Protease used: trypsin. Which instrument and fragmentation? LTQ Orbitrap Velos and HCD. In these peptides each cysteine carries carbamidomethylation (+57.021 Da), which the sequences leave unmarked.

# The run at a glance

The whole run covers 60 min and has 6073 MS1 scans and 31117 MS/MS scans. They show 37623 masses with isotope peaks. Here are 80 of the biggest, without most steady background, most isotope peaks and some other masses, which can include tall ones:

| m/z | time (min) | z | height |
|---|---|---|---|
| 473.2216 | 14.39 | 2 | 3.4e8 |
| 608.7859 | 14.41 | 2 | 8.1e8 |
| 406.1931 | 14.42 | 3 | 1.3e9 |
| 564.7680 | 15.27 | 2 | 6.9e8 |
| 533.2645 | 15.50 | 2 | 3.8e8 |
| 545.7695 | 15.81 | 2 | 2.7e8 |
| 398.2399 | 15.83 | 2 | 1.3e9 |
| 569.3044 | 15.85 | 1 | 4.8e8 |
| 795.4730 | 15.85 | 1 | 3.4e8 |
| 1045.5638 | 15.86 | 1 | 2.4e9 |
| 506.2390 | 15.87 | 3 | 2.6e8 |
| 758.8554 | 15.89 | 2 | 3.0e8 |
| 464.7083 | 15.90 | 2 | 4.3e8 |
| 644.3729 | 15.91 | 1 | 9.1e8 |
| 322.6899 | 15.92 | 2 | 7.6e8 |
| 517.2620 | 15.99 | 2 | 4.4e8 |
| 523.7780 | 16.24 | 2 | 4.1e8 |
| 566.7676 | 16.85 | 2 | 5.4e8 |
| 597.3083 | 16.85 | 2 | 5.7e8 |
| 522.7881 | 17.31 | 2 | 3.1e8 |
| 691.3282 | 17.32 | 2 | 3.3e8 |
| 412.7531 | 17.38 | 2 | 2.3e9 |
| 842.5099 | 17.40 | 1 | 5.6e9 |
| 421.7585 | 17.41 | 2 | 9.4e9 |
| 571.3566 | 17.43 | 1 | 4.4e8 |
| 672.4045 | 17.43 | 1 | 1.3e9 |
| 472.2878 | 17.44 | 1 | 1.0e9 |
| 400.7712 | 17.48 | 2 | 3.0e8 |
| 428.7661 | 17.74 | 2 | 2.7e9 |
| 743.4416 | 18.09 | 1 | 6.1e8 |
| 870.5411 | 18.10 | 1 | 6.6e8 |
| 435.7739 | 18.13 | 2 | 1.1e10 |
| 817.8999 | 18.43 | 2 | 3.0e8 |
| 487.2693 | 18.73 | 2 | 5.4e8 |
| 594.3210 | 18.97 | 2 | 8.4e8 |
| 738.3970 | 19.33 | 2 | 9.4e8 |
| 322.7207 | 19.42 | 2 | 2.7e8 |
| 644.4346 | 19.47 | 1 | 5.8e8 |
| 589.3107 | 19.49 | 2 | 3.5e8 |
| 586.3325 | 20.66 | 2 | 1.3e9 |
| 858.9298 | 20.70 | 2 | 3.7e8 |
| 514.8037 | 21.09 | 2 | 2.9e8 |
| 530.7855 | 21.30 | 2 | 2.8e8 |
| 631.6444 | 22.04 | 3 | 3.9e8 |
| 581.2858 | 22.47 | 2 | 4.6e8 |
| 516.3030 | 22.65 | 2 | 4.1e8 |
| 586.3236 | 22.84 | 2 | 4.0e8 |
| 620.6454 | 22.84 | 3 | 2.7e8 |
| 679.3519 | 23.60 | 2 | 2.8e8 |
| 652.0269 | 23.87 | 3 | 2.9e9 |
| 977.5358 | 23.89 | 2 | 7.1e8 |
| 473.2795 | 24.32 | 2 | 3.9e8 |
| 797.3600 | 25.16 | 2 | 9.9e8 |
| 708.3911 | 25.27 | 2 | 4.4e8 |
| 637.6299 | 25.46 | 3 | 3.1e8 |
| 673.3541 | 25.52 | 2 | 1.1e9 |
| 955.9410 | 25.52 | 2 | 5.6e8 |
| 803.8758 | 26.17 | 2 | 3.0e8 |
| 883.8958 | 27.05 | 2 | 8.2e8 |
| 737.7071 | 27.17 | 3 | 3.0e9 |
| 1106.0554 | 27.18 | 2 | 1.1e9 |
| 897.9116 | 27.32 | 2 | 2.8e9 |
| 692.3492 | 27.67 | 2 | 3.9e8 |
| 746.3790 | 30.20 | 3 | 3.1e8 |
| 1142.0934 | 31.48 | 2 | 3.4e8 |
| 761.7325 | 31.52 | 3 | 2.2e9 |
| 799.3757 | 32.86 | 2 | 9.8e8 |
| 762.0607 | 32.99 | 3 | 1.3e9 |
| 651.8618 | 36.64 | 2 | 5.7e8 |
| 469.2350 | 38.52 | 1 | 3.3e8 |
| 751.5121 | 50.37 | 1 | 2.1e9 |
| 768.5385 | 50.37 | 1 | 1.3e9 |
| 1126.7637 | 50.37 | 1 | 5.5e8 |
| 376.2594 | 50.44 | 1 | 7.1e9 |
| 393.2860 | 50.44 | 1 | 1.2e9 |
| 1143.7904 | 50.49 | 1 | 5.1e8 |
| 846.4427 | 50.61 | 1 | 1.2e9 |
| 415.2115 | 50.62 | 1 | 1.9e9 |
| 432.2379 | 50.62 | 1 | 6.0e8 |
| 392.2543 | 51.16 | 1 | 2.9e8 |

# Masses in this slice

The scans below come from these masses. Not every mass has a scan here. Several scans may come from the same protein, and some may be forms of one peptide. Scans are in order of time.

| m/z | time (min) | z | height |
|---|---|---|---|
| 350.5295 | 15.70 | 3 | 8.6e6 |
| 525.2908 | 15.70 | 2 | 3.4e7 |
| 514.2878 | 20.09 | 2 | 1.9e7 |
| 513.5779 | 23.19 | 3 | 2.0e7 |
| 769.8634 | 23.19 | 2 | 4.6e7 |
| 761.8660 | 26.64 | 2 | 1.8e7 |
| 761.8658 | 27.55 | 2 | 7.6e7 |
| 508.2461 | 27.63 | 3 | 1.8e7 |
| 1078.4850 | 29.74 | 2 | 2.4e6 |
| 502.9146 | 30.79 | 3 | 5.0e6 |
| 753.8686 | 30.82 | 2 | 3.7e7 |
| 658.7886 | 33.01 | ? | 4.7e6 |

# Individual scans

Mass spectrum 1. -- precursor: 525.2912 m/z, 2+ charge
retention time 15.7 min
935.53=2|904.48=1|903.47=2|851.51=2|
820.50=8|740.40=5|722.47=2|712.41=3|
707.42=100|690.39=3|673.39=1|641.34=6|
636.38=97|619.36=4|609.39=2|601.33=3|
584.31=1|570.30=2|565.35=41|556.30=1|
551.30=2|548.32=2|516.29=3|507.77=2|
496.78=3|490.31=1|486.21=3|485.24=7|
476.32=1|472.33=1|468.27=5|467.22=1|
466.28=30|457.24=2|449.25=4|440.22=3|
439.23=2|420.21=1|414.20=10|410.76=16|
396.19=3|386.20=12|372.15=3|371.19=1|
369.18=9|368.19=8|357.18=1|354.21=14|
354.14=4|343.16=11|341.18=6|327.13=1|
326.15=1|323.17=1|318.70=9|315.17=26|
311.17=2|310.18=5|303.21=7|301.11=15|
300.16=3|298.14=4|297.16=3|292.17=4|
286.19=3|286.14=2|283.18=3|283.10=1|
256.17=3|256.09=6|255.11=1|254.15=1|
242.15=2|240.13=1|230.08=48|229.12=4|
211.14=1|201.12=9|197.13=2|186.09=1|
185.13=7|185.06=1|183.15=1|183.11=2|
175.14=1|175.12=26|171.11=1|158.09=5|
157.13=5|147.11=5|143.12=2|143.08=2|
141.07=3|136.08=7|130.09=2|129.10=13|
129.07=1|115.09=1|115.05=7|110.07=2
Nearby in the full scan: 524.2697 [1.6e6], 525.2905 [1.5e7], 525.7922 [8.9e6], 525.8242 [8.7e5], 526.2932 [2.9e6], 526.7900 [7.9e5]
Best candidate: GGDLAAVYKR
Posterior probability: 0.99
Competing matches: nothing close
Peak labels: 175.12 y1, 303.21 y2, 466.28 y3, 565.35 y4, 636.38 y5, 318.70 y5++, 707.42 y6, 354.21 y6++, 820.50 y7, 410.76 y7++, 935.53 y8, 468.27 y8++, 496.78 y9++, 115.05 b2, 230.08 b3, 343.16 b4, 414.20 b5, 485.24 b6, 584.31 b7, 158.09 y1-NH3, 286.19 y2-NH3, 449.25 y3-NH3, 548.32 y4-NH3, 619.36 y5-NH3, 690.39 y6-NH3, 396.19 b5-H2O, 467.22 b6-H2O, 315.17 a4, 386.20 a5, 457.24 a6, 516.29 precursor-H2O++, 115.09 int(AA-CO), 143.08 int(AA), 143.12 int(AV-CO), 157.13 int(LA-CO), 171.11 int(AV), 185.13 int(LA), 201.12 int(DL-CO), 229.12 int(DL), 242.15 int(AAV), 256.17 int(LAA), 286.14 int(GDL), 292.17 int(YK), 300.16 int(DLA), 357.18 int(GDLA), 371.19 int(DLAA), 136.08 immonium Y

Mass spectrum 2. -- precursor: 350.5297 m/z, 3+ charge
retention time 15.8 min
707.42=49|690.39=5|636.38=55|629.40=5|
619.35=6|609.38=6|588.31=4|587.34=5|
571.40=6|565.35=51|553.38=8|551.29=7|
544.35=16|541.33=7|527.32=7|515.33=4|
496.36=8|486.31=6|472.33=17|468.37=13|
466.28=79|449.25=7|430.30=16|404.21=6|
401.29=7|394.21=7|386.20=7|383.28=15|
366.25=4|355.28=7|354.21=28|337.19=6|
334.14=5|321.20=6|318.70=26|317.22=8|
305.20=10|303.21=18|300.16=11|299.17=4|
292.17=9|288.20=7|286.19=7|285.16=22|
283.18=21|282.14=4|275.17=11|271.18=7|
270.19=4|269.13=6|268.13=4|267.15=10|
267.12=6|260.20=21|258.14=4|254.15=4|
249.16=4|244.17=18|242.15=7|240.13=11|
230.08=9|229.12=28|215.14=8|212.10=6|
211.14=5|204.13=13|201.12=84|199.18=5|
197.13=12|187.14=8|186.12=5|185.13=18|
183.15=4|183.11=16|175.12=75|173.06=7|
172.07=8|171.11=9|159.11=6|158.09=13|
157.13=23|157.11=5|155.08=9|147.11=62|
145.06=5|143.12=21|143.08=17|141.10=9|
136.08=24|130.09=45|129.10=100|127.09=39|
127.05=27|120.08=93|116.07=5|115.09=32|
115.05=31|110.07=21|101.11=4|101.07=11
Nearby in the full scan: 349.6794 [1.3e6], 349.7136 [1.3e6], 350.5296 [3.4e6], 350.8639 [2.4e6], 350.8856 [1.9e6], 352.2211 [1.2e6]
The same neutral mass as scan 1, in a different charge state and at about the same time. Recurring here: that scan's y1, y2, y3, y4, y5, y5++, y6 and y6++.
Best candidate: GGDLAAVYKR
Posterior probability: 0.99
Competing matches: nothing close
Peak labels: 175.12 y1, 303.21 y2, 466.28 y3, 565.35 y4, 283.18 y4++, 636.38 y5, 318.70 y5++, 707.42 y6, 354.21 y6++, 115.05 b2, 230.08 b3, 157.11 y1-H2O, 158.09 y1-NH3, 286.19 y2-NH3, 449.25 y3-NH3, 619.35 y5-NH3, 690.39 y6-NH3, 242.15 int(AAV), 300.16 int(DLA), 101.11 immonium K, 136.08 immonium Y

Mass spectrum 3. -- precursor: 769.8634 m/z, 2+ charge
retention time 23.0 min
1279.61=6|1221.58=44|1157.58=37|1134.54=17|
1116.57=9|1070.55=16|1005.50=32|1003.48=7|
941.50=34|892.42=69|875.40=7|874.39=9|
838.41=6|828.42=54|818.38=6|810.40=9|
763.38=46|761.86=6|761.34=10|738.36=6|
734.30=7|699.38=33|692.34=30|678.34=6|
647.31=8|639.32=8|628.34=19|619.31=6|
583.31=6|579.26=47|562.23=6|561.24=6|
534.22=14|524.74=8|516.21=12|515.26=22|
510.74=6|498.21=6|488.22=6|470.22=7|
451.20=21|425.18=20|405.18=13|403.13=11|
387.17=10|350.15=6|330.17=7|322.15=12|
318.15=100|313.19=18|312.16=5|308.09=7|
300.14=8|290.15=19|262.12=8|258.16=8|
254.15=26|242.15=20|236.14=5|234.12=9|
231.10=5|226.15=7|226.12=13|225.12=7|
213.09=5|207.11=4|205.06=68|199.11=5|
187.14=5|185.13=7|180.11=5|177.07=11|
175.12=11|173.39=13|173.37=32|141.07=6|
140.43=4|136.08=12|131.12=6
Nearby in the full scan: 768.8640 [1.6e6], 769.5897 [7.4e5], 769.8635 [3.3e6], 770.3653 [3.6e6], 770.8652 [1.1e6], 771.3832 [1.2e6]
Best candidate: M(+15.99)GLSEIEAIQEM(+15.99)R
Posterior probability: 0.99
Competing matches: nothing close
Peak labels: 175.12 y1, 322.15 y2, 451.20 y3, 579.26 y4, 692.34 y5, 763.38 y6, 892.42 y7, 1005.50 y8, 1134.54 y9, 1221.58 y10, 205.06 b2, 318.15 b3, 405.18 b4, 534.22 b5, 647.31 b6, 258.16 y2-CH4SO, 515.26 y4-CH4SO, 562.23 y4-NH3, 628.34 y5-CH4SO, 699.38 y6-CH4SO, 828.42 y7-CH4SO, 941.50 y8-CH4SO, 1070.55 y9-CH4SO, 1157.58 y10-CH4SO, 141.07 b2-CH4SO, 254.15 b3-CH4SO, 300.14 b3-H2O, 387.17 b4-H2O, 516.21 b5-H2O, 583.31 b6-CH4SO, 177.07 a2, 290.15 a3, 619.31 a6, 185.13 int(AI), 242.15 int(IQ), 312.16 int(LSE-H2O), 313.19 int(AIQ), 330.17 int(LSE)

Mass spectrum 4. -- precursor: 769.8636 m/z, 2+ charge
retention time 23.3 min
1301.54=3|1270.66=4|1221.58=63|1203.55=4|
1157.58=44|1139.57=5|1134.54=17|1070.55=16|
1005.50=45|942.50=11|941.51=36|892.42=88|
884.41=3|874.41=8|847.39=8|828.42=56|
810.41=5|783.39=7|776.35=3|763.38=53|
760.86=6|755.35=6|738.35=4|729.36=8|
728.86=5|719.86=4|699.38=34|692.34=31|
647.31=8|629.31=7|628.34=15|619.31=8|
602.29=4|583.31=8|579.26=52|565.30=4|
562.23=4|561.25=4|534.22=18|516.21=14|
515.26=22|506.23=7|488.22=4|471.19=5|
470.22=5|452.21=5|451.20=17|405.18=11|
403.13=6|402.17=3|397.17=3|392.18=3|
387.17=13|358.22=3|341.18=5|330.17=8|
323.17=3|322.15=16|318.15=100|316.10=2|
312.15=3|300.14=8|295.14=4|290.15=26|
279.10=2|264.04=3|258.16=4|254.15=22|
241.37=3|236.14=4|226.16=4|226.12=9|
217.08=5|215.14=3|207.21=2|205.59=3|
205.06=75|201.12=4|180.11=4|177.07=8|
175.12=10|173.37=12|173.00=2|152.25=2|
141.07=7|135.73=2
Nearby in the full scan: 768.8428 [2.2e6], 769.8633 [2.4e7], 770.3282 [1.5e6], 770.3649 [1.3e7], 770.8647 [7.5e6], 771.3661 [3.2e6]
The same precursor as scan 3 and at about the same time. Shared peaks include scan 3's y3, y4, y5, y6, y7, y8, y9 and y10.
Best candidate: M(+15.99)GLSEIEAIQEM(+15.99)R
Posterior probability: 0.99
Competing matches: nothing close
Peak labels: 175.12 y1, 322.15 y2, 451.20 y3, 579.26 y4, 692.34 y5, 763.38 y6, 892.42 y7, 1005.50 y8, 1134.54 y9, 1221.58 y10, 205.06 b2, 318.15 b3, 405.18 b4, 534.22 b5, 647.31 b6, 776.35 b7, 847.39 b8, 258.16 y2-CH4SO, 515.26 y4-CH4SO, 561.25 y4-H2O, 562.23 y4-NH3, 628.34 y5-CH4SO, 699.38 y6-CH4SO, 828.42 y7-CH4SO, 874.41 y7-H2O, 941.51 y8-CH4SO, 1070.55 y9-CH4SO, 1157.58 y10-CH4SO, 602.29 y10-H2O++, 1270.66 y11-CH4SO, 141.07 b2-CH4SO, 254.15 b3-CH4SO, 300.14 b3-H2O, 341.18 b4-CH4SO, 387.17 b4-H2O, 470.22 b5-CH4SO, 516.21 b5-H2O, 583.31 b6-CH4SO, 783.39 b8-CH4SO, 177.07 a2, 290.15 a3, 506.23 a5, 619.31 a6, 760.86 precursor-H2O++, 201.12 int(LS), 217.08 int(SE), 312.15 int(LSE-H2O), 330.17 int(LSE)

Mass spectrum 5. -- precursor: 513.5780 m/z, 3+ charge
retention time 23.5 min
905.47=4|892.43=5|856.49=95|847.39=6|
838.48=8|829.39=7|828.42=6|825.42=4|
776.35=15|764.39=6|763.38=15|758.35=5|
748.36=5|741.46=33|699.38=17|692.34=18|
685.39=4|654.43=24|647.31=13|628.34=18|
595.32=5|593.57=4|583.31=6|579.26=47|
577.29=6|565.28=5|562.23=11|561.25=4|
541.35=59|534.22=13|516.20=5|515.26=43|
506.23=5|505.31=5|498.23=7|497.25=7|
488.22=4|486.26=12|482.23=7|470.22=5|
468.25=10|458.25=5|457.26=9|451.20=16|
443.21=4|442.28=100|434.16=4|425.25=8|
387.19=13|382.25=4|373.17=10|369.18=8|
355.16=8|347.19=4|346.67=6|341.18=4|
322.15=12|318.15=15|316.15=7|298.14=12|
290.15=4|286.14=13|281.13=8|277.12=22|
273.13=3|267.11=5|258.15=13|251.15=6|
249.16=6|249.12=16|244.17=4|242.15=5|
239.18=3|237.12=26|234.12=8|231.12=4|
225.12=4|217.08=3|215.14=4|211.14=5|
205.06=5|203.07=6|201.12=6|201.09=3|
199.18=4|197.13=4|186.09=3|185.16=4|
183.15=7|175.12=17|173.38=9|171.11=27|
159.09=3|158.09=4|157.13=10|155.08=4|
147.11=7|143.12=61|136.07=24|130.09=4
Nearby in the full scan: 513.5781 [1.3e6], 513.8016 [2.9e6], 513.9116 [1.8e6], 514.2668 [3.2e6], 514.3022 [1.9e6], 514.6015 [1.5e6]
The same neutral mass as scan 3, at another charge and at about the same time. Shared peaks include that scan's b5, b6, y1, y2, y3, y4, y5 and y6.
Best candidate: M(+15.99)GLSEIEAIQEM(+15.99)R
Posterior probability: 0.99
Competing matches: nothing close
Peak labels: 175.12 y1, 322.15 y2, 451.20 y3, 579.26 y4, 692.34 y5, 346.67 y5++, 763.38 y6, 205.06 b2, 318.15 b3, 534.22 b5, 647.31 b6, 776.35 b7, 847.39 b8, 158.09 y1-NH3, 258.15 y2-CH4SO, 515.26 y4-CH4SO, 561.25 y4-H2O, 562.23 y4-NH3, 281.13 y4-H2O++, 628.34 y5-CH4SO, 699.38 y6-CH4SO, 828.42 y7-CH4SO, 341.18 b4-CH4SO, 470.22 b5-CH4SO, 758.35 b7-H2O, 290.15 a3, 506.23 a5, 748.36 a7, 443.21 int(EIEA)
Looks chimeric with: AVDSLVPIGR, 2+, precursor 513.80. Ions: 171.11 b2, 286.14 b3, 373.17 b4, 442.28 y4, 486.26 b5, 541.35 y5, 654.43 y6, 741.46 y7, 856.49 y8

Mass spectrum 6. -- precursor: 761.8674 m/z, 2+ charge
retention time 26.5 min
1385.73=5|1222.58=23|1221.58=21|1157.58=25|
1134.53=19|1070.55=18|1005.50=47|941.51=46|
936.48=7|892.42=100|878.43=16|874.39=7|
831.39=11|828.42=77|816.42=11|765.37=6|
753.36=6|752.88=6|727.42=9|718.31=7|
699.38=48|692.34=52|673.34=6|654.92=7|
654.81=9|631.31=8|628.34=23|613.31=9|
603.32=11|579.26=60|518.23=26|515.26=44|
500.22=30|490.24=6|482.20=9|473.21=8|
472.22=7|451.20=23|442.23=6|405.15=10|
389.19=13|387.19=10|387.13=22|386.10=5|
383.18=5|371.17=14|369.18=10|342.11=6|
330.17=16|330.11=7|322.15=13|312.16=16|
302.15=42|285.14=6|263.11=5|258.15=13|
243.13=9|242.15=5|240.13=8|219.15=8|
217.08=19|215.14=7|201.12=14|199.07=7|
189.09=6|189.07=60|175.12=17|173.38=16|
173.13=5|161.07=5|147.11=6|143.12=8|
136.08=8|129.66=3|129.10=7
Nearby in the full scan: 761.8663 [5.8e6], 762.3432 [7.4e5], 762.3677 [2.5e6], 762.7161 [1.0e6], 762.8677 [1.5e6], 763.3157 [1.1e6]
Compared with scan 5, this peptide measures about 15.99 Da lighter. The peaks in common include scan 5's y1, y2, y3, y4 and y5. Shifted by that mass: scan 5's b2 to 189.07, b3 to 302.15, b5 to 518.23, b6 to 631.31, b8 to 831.39.
Best candidate: MGLSEIEAIQEM(+15.99)R
Posterior probability: 0.99
Competing matches: nothing close
Peak labels: 175.12 y1, 322.15 y2, 451.20 y3, 579.26 y4, 692.34 y5, 892.42 y7, 1005.50 y8, 1134.53 y9, 1221.58 y10, 189.07 b2, 302.15 b3, 389.19 b4, 518.23 b5, 631.31 b6, 831.39 b8, 515.26 y4-CH4SO, 628.34 y5-CH4SO, 699.38 y6-CH4SO, 828.42 y7-CH4SO, 941.51 y8-CH4SO, 1070.55 y9-CH4SO, 1157.58 y10-CH4SO, 371.17 b4-H2O, 500.22 b5-H2O, 613.31 b6-H2O, 161.07 a2, 603.32 a6, 173.13 int(LS-CO), 189.09 int(SE-CO), 199.07 int(SE-H2O), 201.12 int(LS), 215.14 int(EI-CO), 217.08 int(SE), 242.15 int(IQ), 243.13 int(EI), 312.16 int(LSE-H2O), 330.17 int(LSE), 387.13 int(QEM(+15.99)-H2O), 387.19 int(GLSE), 405.15 int(QEM(+15.99)), 442.23 int(EAIQ), 1222.58 y10 isotope

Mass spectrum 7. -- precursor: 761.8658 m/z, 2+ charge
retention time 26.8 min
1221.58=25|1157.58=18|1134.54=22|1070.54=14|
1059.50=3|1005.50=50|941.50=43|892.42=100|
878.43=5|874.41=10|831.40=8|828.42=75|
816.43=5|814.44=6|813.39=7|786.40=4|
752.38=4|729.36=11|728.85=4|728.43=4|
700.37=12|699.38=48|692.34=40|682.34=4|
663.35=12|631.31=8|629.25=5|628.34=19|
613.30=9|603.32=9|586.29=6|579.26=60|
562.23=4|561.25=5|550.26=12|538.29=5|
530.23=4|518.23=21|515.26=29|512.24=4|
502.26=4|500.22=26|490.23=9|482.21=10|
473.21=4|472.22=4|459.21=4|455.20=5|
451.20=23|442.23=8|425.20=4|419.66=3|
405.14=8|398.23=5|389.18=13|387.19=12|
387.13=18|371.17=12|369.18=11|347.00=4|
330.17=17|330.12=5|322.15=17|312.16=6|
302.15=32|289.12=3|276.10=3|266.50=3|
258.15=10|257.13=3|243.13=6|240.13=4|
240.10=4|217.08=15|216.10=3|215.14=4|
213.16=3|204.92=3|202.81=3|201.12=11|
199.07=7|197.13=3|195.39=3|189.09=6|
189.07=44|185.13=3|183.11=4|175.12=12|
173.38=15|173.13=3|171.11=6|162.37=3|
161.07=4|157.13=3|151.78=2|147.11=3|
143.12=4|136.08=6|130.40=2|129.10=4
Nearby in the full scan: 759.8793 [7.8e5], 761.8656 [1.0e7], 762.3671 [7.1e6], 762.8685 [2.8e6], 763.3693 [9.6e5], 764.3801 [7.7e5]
Same precursor as scan 6 and at about the same time. Shared peaks include that scan's y2, y3, y4, y5, y7, y8, y9 and y10.
Best candidate: MGLSEIEAIQEM(+15.99)R
Posterior probability: 0.99
Competing matches: nothing close
Peak labels: 175.12 y1, 322.15 y2, 451.20 y3, 579.26 y4, 692.34 y5, 892.42 y7, 1005.50 y8, 1134.54 y9, 1221.58 y10, 189.07 b2, 302.15 b3, 389.18 b4, 518.23 b5, 631.31 b6, 831.40 b8, 515.26 y4-CH4SO, 561.25 y4-H2O, 562.23 y4-NH3, 628.34 y5-CH4SO, 699.38 y6-CH4SO, 828.42 y7-CH4SO, 874.41 y7-H2O, 941.50 y8-CH4SO, 1070.54 y9-CH4SO, 1157.58 y10-CH4SO, 371.17 b4-H2O, 500.22 b5-H2O, 613.30 b6-H2O, 813.39 b8-H2O, 161.07 a2, 490.23 a5, 603.32 a6, 143.12 int(GL-CO), 157.13 int(AI-CO), 171.11 int(GL), 173.13 int(LS-CO), 183.11 int(LS-H2O), 185.13 int(AI), 189.09 int(SE-CO), 199.07 int(SE-H2O), 201.12 int(LS), 215.14 int(EI-CO), 217.08 int(SE), 243.13 int(EI), 312.16 int(LSE-H2O), 330.17 int(LSE), 387.13 int(QEM(+15.99)-H2O), 405.14 int(QEM(+15.99)), 442.23 int(EAIQ)

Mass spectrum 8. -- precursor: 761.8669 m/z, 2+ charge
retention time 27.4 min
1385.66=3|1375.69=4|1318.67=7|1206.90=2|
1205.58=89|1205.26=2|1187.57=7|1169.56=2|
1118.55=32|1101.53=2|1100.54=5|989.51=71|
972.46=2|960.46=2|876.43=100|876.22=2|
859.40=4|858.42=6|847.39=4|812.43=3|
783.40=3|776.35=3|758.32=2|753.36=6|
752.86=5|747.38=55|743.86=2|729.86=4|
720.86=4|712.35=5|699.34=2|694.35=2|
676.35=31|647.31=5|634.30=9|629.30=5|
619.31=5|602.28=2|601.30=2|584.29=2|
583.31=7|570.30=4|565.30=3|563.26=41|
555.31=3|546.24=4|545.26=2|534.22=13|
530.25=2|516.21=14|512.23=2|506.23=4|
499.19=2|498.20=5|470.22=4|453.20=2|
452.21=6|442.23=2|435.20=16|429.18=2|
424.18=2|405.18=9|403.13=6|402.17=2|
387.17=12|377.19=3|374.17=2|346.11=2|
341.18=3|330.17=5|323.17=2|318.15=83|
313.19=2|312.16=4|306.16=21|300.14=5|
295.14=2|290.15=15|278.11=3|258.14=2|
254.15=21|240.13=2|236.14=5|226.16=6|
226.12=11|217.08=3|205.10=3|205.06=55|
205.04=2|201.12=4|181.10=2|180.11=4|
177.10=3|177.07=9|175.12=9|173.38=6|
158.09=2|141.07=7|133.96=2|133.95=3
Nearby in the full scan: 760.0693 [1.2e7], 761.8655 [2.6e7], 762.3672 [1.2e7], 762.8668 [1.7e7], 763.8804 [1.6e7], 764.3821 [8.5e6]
Against scan 5, the neutral mass is about 15.99 Da lighter. Recurring here: scan 5's b2, b3, b5, b6, b7, b8 and y1. Moved by the same mass: that scan's y2 to 306.16, y3 to 435.20, y4 to 563.26, y5 to 676.35, y6 to 747.38.
Best candidate: M(+15.99)GLSEIEAIQEMR
Posterior probability: 0.99
Competing matches: nothing close
Peak labels: 175.12 y1, 306.16 y2, 435.20 y3, 563.26 y4, 676.35 y5, 747.38 y6, 876.43 y7, 989.51 y8, 1118.55 y9, 1205.58 y10, 1318.67 y11, 1375.69 y12, 205.06 b2, 318.15 b3, 405.18 b4, 534.22 b5, 647.31 b6, 776.35 b7, 847.39 b8, 158.09 y1-NH3, 545.26 y4-H2O, 546.24 y4-NH3, 858.42 y7-H2O, 859.40 y7-NH3, 1100.54 y9-H2O, 1101.53 y9-NH3, 1187.57 y10-H2O, 141.07 b2-CH4SO, 254.15 b3-CH4SO, 300.14 b3-H2O, 341.18 b4-CH4SO, 387.17 b4-H2O, 470.22 b5-CH4SO, 516.21 b5-H2O, 583.31 b6-CH4SO, 629.30 b6-H2O, 712.35 b7-CH4SO, 177.07 a2, 290.15 a3, 377.19 a4, 506.23 a5, 619.31 a6, 729.86 precursor-CH4SO++, 752.86 precursor-H2O++, 201.12 int(LS), 217.08 int(SE), 240.13 int(GLS-H2O), 258.14 int(GLS), 312.16 int(LSE-H2O), 313.19 int(AIQ), 330.17 int(LSE), 442.23 int(EAIQ), 753.36 precursor-H2O++ isotope

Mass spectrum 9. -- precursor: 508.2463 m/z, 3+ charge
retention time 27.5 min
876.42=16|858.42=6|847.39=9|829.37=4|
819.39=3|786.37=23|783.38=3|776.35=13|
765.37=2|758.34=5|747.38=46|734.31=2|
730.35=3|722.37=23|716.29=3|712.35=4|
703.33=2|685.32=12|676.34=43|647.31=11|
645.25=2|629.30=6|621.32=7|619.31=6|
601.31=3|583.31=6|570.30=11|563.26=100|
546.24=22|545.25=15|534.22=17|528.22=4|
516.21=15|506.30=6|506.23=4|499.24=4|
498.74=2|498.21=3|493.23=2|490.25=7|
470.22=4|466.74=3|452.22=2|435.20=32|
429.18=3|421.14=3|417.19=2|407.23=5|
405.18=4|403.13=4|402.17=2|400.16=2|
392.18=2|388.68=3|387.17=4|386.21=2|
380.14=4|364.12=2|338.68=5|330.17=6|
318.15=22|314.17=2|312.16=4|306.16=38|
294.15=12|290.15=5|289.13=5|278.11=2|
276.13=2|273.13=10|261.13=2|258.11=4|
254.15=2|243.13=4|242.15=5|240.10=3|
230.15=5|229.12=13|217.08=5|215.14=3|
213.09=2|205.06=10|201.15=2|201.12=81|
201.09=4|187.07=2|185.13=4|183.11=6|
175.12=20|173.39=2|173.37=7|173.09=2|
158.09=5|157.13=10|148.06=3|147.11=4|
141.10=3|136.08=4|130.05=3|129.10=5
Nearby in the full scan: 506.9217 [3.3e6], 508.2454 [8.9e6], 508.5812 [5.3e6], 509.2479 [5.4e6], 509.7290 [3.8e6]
The same neutral mass as scan 8, in a different charge state and at about the same time. The peaks in common include scan 8's b8, y1, y2, y3, y4, y5, y6 and y7.
Best candidate: M(+15.99)GLSEIEAIQEMR
Posterior probability: 0.99
Competing matches: nothing close
Peak labels: 175.12 y1, 306.16 y2, 435.20 y3, 563.26 y4, 676.34 y5, 338.68 y5++, 747.38 y6, 876.42 y7, 205.06 b2, 318.15 b3, 405.18 b4, 534.22 b5, 647.31 b6, 776.35 b7, 847.39 b8, 158.09 y1-NH3, 289.13 y2-NH3, 417.19 y3-H2O, 545.25 y4-H2O, 546.24 y4-NH3, 273.13 y4-H2O++, 330.17 y5-NH3++, 730.35 y6-NH3, 858.42 y7-H2O, 254.15 b3-CH4SO, 387.17 b4-H2O, 470.22 b5-CH4SO, 516.21 b5-H2O, 583.31 b6-CH4SO, 629.30 b6-H2O, 712.35 b7-CH4SO, 758.34 b7-H2O, 829.37 b8-H2O, 290.15 a3, 506.23 a5, 619.31 a6, 819.39 a8, 157.13 int(AI-CO), 173.09 int(EA-CO), 183.11 int(LS-H2O), 185.13 int(AI), 201.09 int(EA), 201.12 int(LS), 215.14 int(EI-CO), 217.08 int(SE), 240.10 int(QE-H2O), 242.15 int(IQ), 243.13 int(EI), 258.11 int(QE), 314.17 int(IEA)

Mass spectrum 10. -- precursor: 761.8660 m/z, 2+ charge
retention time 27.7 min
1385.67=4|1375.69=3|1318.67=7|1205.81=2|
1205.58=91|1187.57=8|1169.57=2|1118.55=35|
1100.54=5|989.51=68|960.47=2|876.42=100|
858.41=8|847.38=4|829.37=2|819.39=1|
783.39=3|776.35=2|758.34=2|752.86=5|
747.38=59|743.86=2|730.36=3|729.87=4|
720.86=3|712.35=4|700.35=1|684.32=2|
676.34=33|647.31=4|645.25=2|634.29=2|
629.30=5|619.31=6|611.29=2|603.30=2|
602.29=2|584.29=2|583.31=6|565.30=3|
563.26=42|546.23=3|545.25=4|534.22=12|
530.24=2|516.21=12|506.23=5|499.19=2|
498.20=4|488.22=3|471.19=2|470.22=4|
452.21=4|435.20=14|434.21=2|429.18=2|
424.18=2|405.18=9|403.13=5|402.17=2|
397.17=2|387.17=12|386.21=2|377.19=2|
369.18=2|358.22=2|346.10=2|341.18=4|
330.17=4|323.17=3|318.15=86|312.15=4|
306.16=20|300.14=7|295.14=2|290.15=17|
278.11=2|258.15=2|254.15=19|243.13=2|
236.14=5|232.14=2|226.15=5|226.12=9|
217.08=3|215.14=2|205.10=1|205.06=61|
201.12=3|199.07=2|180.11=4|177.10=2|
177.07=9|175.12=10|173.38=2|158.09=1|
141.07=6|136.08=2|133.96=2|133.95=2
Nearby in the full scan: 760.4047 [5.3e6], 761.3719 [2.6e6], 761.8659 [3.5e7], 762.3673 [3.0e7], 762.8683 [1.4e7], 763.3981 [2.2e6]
Same neutral mass as scan 9, in a different charge state and at about the same time. Recurring here: scan 9's b8, y1, y2, y3, y4, y5, y6 and y7.
Best candidate: M(+15.99)GLSEIEAIQEMR
Posterior probability: 0.99
Competing matches: nothing close
Peak labels: 175.12 y1, 306.16 y2, 435.20 y3, 563.26 y4, 676.34 y5, 747.38 y6, 876.42 y7, 989.51 y8, 1118.55 y9, 1205.58 y10, 1318.67 y11, 1375.69 y12, 205.06 b2, 318.15 b3, 405.18 b4, 534.22 b5, 647.31 b6, 776.35 b7, 847.38 b8, 960.47 b9, 158.09 y1-NH3, 545.25 y4-H2O, 546.23 y4-NH3, 730.36 y6-NH3, 858.41 y7-H2O, 1100.54 y9-H2O, 1187.57 y10-H2O, 141.07 b2-CH4SO, 254.15 b3-CH4SO, 300.14 b3-H2O, 341.18 b4-CH4SO, 387.17 b4-H2O, 470.22 b5-CH4SO, 516.21 b5-H2O, 583.31 b6-CH4SO, 629.30 b6-H2O, 712.35 b7-CH4SO, 758.34 b7-H2O, 783.39 b8-CH4SO, 829.37 b8-H2O, 177.07 a2, 290.15 a3, 377.19 a4, 506.23 a5, 619.31 a6, 819.39 a8, 729.87 precursor-CH4SO++, 752.86 precursor-H2O++, 199.07 int(SE-H2O), 201.12 int(LS), 215.14 int(EI-CO), 217.08 int(SE), 243.13 int(EI), 258.15 int(GLS), 312.15 int(LSE-H2O), 330.17 int(LSE)

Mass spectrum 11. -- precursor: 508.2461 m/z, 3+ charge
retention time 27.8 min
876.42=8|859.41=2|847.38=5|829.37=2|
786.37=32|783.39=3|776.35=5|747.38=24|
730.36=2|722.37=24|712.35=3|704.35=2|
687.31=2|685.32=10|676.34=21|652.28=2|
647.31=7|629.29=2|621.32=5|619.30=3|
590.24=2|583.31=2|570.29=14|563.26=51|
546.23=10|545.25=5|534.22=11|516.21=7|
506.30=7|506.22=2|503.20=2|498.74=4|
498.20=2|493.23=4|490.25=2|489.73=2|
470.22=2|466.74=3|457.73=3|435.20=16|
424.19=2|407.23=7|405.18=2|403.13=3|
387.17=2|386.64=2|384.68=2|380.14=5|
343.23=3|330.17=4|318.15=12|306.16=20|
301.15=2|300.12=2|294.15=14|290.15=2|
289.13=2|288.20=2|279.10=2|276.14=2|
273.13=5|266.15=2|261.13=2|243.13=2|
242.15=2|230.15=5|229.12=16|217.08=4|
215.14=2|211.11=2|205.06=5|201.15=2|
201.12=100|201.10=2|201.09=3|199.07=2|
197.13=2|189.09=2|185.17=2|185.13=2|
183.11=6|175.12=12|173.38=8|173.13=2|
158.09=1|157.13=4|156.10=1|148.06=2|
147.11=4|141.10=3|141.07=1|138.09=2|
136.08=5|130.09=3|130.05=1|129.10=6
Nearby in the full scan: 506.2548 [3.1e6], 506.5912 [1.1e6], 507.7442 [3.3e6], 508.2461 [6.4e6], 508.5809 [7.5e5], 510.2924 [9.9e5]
The same precursor as scan 9 and at about the same time. Recurring here: scan 9's b8, y1, y2, y3, y4, y5, y6 and y7.
Best candidate: M(+15.99)GLSEIEAIQEMR
Posterior probability: 0.99
Competing matches: nothing close
Peak labels: 175.12 y1, 306.16 y2, 435.20 y3, 563.26 y4, 676.34 y5, 747.38 y6, 876.42 y7, 205.06 b2, 318.15 b3, 405.18 b4, 534.22 b5, 647.31 b6, 776.35 b7, 847.38 b8, 158.09 y1-NH3, 289.13 y2-NH3, 545.25 y4-H2O, 546.23 y4-NH3, 273.13 y4-H2O++, 330.17 y5-NH3++, 730.36 y6-NH3, 141.07 b2-CH4SO, 516.21 b5-H2O, 583.31 b6-CH4SO, 712.35 b7-CH4SO, 783.39 b8-CH4SO, 829.37 b8-H2O, 290.15 a3

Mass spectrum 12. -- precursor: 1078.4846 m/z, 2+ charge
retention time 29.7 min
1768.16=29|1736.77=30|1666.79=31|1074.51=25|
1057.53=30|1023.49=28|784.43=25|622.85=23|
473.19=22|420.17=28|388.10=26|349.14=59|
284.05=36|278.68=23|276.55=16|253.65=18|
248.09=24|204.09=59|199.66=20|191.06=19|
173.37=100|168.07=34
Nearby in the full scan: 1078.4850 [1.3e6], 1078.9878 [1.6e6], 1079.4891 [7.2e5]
Best candidate: KPAELSSACICEFTAAATGGD
Posterior probability: 0.90
Competing matches: nothing close
Peak labels: 191.06 y2, 248.09 y3, 349.14 y4, 420.17 y5, 784.43 b8, 1057.53 b10, 1736.77 b16, 473.19 y6-H2O

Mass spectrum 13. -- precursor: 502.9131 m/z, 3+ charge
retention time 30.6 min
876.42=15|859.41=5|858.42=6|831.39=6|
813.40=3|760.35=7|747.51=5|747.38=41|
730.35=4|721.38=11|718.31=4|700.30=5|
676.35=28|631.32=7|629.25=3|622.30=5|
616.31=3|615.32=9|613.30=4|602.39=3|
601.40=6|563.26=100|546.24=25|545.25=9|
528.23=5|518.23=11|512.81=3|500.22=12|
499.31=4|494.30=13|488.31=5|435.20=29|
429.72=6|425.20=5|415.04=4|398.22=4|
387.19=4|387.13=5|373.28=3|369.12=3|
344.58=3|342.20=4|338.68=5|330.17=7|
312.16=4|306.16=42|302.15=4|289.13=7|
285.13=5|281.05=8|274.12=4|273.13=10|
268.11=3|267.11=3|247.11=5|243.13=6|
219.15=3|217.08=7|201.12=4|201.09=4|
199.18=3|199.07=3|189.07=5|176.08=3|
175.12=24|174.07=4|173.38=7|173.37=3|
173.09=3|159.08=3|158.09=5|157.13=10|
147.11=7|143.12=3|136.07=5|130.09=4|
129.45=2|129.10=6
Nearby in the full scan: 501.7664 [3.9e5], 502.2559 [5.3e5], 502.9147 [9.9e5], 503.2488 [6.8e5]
Relative to scan 11, this peptide measures about 16.00 Da lighter. Recurring here: that scan's y1, y2, y3, y4, y5, y6 and y7. Shifted by that mass: scan 11's b2 to 189.07, b3 to 302.15, b5 to 518.23, b6 to 631.32, b7 to 760.35.
Best candidate: MGLSEIEAIQEMR
Posterior probability: 0.99
Competing matches: nothing close
Peak labels: 175.12 y1, 306.16 y2, 435.20 y3, 563.26 y4, 676.35 y5, 338.68 y5++, 747.38 y6, 876.42 y7, 189.07 b2, 302.15 b3, 518.23 b5, 631.32 b6, 760.35 b7, 831.39 b8, 158.09 y1-NH3, 289.13 y2-NH3, 545.25 y4-H2O, 546.24 y4-NH3, 273.13 y4-H2O++, 730.35 y6-NH3, 858.42 y7-H2O, 500.22 b5-H2O, 613.30 b6-H2O, 173.09 int(EA-CO), 199.07 int(SE-H2O), 201.09 int(EA), 201.12 int(LS), 217.08 int(SE), 243.13 int(EI), 312.16 int(LSE-H2O), 330.17 int(LSE), 387.19 int(GLSE)

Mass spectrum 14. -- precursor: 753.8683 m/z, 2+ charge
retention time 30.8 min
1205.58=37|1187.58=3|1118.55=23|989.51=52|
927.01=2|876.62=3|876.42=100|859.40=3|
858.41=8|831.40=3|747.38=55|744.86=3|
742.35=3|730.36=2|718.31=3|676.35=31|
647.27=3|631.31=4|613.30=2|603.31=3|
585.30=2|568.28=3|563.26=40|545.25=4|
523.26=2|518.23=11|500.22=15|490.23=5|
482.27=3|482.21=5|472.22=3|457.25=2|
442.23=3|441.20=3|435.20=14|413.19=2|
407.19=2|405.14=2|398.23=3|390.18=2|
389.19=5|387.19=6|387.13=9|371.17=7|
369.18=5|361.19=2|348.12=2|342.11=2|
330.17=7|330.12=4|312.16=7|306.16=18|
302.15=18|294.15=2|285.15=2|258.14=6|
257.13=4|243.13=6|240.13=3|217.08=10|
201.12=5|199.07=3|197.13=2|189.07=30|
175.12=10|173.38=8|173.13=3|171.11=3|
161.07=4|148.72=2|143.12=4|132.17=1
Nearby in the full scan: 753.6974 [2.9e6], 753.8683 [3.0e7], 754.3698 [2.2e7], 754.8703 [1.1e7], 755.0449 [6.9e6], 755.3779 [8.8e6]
Same neutral mass as scan 13, at another charge and at about the same time. Shared peaks include scan 13's b6, y1, y2, y3, y4, y5, y6 and y7.
Best candidate: MGLSEIEAIQEMR
Posterior probability: 0.99
Competing matches: nothing close
Peak labels: 175.12 y1, 306.16 y2, 435.20 y3, 563.26 y4, 676.35 y5, 747.38 y6, 876.42 y7, 989.51 y8, 1118.55 y9, 1205.58 y10, 189.07 b2, 302.15 b3, 389.19 b4, 518.23 b5, 631.31 b6, 545.25 y4-H2O, 730.36 y6-NH3, 858.41 y7-H2O, 859.40 y7-NH3, 1187.58 y10-H2O, 371.17 b4-H2O, 500.22 b5-H2O, 613.30 b6-H2O, 742.35 b7-H2O, 161.07 a2, 361.19 a4, 490.23 a5, 603.31 a6, 744.86 precursor-H2O++, 143.12 int(GL-CO), 171.11 int(GL), 173.13 int(LS-CO), 199.07 int(SE-H2O), 201.12 int(LS), 217.08 int(SE), 240.13 int(GLS-H2O), 243.13 int(EI), 258.14 int(GLS), 312.16 int(LSE-H2O), 330.17 int(LSE), 387.19 int(GLSE), 442.23 int(EAIQ)

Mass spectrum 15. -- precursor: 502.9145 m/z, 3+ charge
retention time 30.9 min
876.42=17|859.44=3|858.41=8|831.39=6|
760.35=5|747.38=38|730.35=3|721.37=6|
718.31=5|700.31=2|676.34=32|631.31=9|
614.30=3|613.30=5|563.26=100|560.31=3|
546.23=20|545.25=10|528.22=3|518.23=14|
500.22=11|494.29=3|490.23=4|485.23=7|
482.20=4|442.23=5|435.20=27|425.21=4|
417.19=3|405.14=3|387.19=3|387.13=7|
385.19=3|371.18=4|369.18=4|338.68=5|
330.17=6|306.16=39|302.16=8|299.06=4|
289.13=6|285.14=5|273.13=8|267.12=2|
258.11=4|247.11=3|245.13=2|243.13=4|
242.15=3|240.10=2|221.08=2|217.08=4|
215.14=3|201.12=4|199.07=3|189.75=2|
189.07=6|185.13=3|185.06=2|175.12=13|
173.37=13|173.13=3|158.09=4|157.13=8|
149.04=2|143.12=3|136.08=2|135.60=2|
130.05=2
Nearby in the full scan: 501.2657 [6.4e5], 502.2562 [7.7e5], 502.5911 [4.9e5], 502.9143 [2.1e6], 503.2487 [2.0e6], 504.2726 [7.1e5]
Same neutral mass as scan 14, in a different charge state and at about the same time. Shared peaks include that scan's b6, y1, y2, y3, y4, y5, y6 and y7.
Best candidate: MGLSEIEAIQEMR
Posterior probability: 0.99
Competing matches: nothing close
Peak labels: 175.12 y1, 306.16 y2, 435.20 y3, 563.26 y4, 676.34 y5, 747.38 y6, 876.42 y7, 189.07 b2, 302.16 b3, 518.23 b5, 631.31 b6, 760.35 b7, 831.39 b8, 158.09 y1-NH3, 289.13 y2-NH3, 417.19 y3-H2O, 545.25 y4-H2O, 546.23 y4-NH3, 273.13 y4-H2O++, 330.17 y5-NH3++, 730.35 y6-NH3, 858.41 y7-H2O, 371.18 b4-H2O, 500.22 b5-H2O, 613.30 b6-H2O, 490.23 a5, 157.13 int(AI-CO), 173.13 int(LS-CO), 185.13 int(AI), 199.07 int(SE-H2O), 201.12 int(LS), 215.14 int(EI-CO), 217.08 int(SE), 240.10 int(QE-H2O), 242.15 int(IQ), 243.13 int(EI), 258.11 int(QE), 387.19 int(GLSE), 442.23 int(EAIQ)

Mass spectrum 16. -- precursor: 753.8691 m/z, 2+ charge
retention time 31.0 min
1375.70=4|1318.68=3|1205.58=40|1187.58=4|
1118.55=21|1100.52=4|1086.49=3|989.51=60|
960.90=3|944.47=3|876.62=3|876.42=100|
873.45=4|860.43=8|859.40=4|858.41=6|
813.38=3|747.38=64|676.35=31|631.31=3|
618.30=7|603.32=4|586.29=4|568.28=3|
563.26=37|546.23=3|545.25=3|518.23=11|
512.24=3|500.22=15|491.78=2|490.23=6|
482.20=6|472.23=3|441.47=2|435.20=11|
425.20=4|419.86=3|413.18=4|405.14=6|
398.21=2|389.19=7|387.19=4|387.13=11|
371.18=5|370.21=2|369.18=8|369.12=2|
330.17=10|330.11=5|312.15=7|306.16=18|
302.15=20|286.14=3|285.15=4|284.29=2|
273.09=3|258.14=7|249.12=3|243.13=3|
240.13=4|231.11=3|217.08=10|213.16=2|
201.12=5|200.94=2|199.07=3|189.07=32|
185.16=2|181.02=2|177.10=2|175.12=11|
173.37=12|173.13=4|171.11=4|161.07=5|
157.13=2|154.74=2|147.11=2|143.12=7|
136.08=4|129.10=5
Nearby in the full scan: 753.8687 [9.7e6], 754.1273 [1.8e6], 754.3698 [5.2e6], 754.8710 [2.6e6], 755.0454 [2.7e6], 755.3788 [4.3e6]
The same precursor as scan 14 and at about the same time. Recurring here: scan 14's y3, y4, y5, y6, y7, y8, y9 and y10.
Best candidate: MGLSEIEAIQEMR
Posterior probability: 0.99
Competing matches: nothing close
Peak labels: 175.12 y1, 306.16 y2, 435.20 y3, 563.26 y4, 676.35 y5, 747.38 y6, 876.42 y7, 989.51 y8, 1118.55 y9, 1205.58 y10, 1375.70 y12, 189.07 b2, 302.15 b3, 389.19 b4, 518.23 b5, 631.31 b6, 944.47 b9, 545.25 y4-H2O, 546.23 y4-NH3, 858.41 y7-H2O, 859.40 y7-NH3, 1187.58 y10-H2O, 371.18 b4-H2O, 500.22 b5-H2O, 813.38 b8-H2O, 161.07 a2, 490.23 a5, 603.32 a6, 143.12 int(GL-CO), 171.11 int(GL), 173.13 int(LS-CO), 199.07 int(SE-H2O), 201.12 int(LS), 217.08 int(SE), 240.13 int(GLS-H2O), 243.13 int(EI), 258.14 int(GLS), 312.15 int(LSE-H2O), 330.17 int(LSE), 387.19 int(GLSE)

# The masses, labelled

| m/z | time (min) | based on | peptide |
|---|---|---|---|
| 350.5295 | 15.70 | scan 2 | GGDLAAVYKR |
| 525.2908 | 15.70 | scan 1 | GGDLAAVYKR |
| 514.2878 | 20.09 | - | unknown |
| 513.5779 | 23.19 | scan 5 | M(+15.99)GLSEIEAIQEM(+15.99)R |
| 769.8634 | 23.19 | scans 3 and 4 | M(+15.99)GLSEIEAIQEM(+15.99)R |
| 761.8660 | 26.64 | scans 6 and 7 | MGLSEIEAIQEM(+15.99)R |
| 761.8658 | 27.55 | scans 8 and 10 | M(+15.99)GLSEIEAIQEMR |
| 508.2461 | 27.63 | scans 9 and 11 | M(+15.99)GLSEIEAIQEMR |
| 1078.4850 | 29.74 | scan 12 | KPAELSSACICEFTAAATGGD |
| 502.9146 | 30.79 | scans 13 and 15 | MGLSEIEAIQEMR |
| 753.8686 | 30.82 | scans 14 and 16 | MGLSEIEAIQEMR |
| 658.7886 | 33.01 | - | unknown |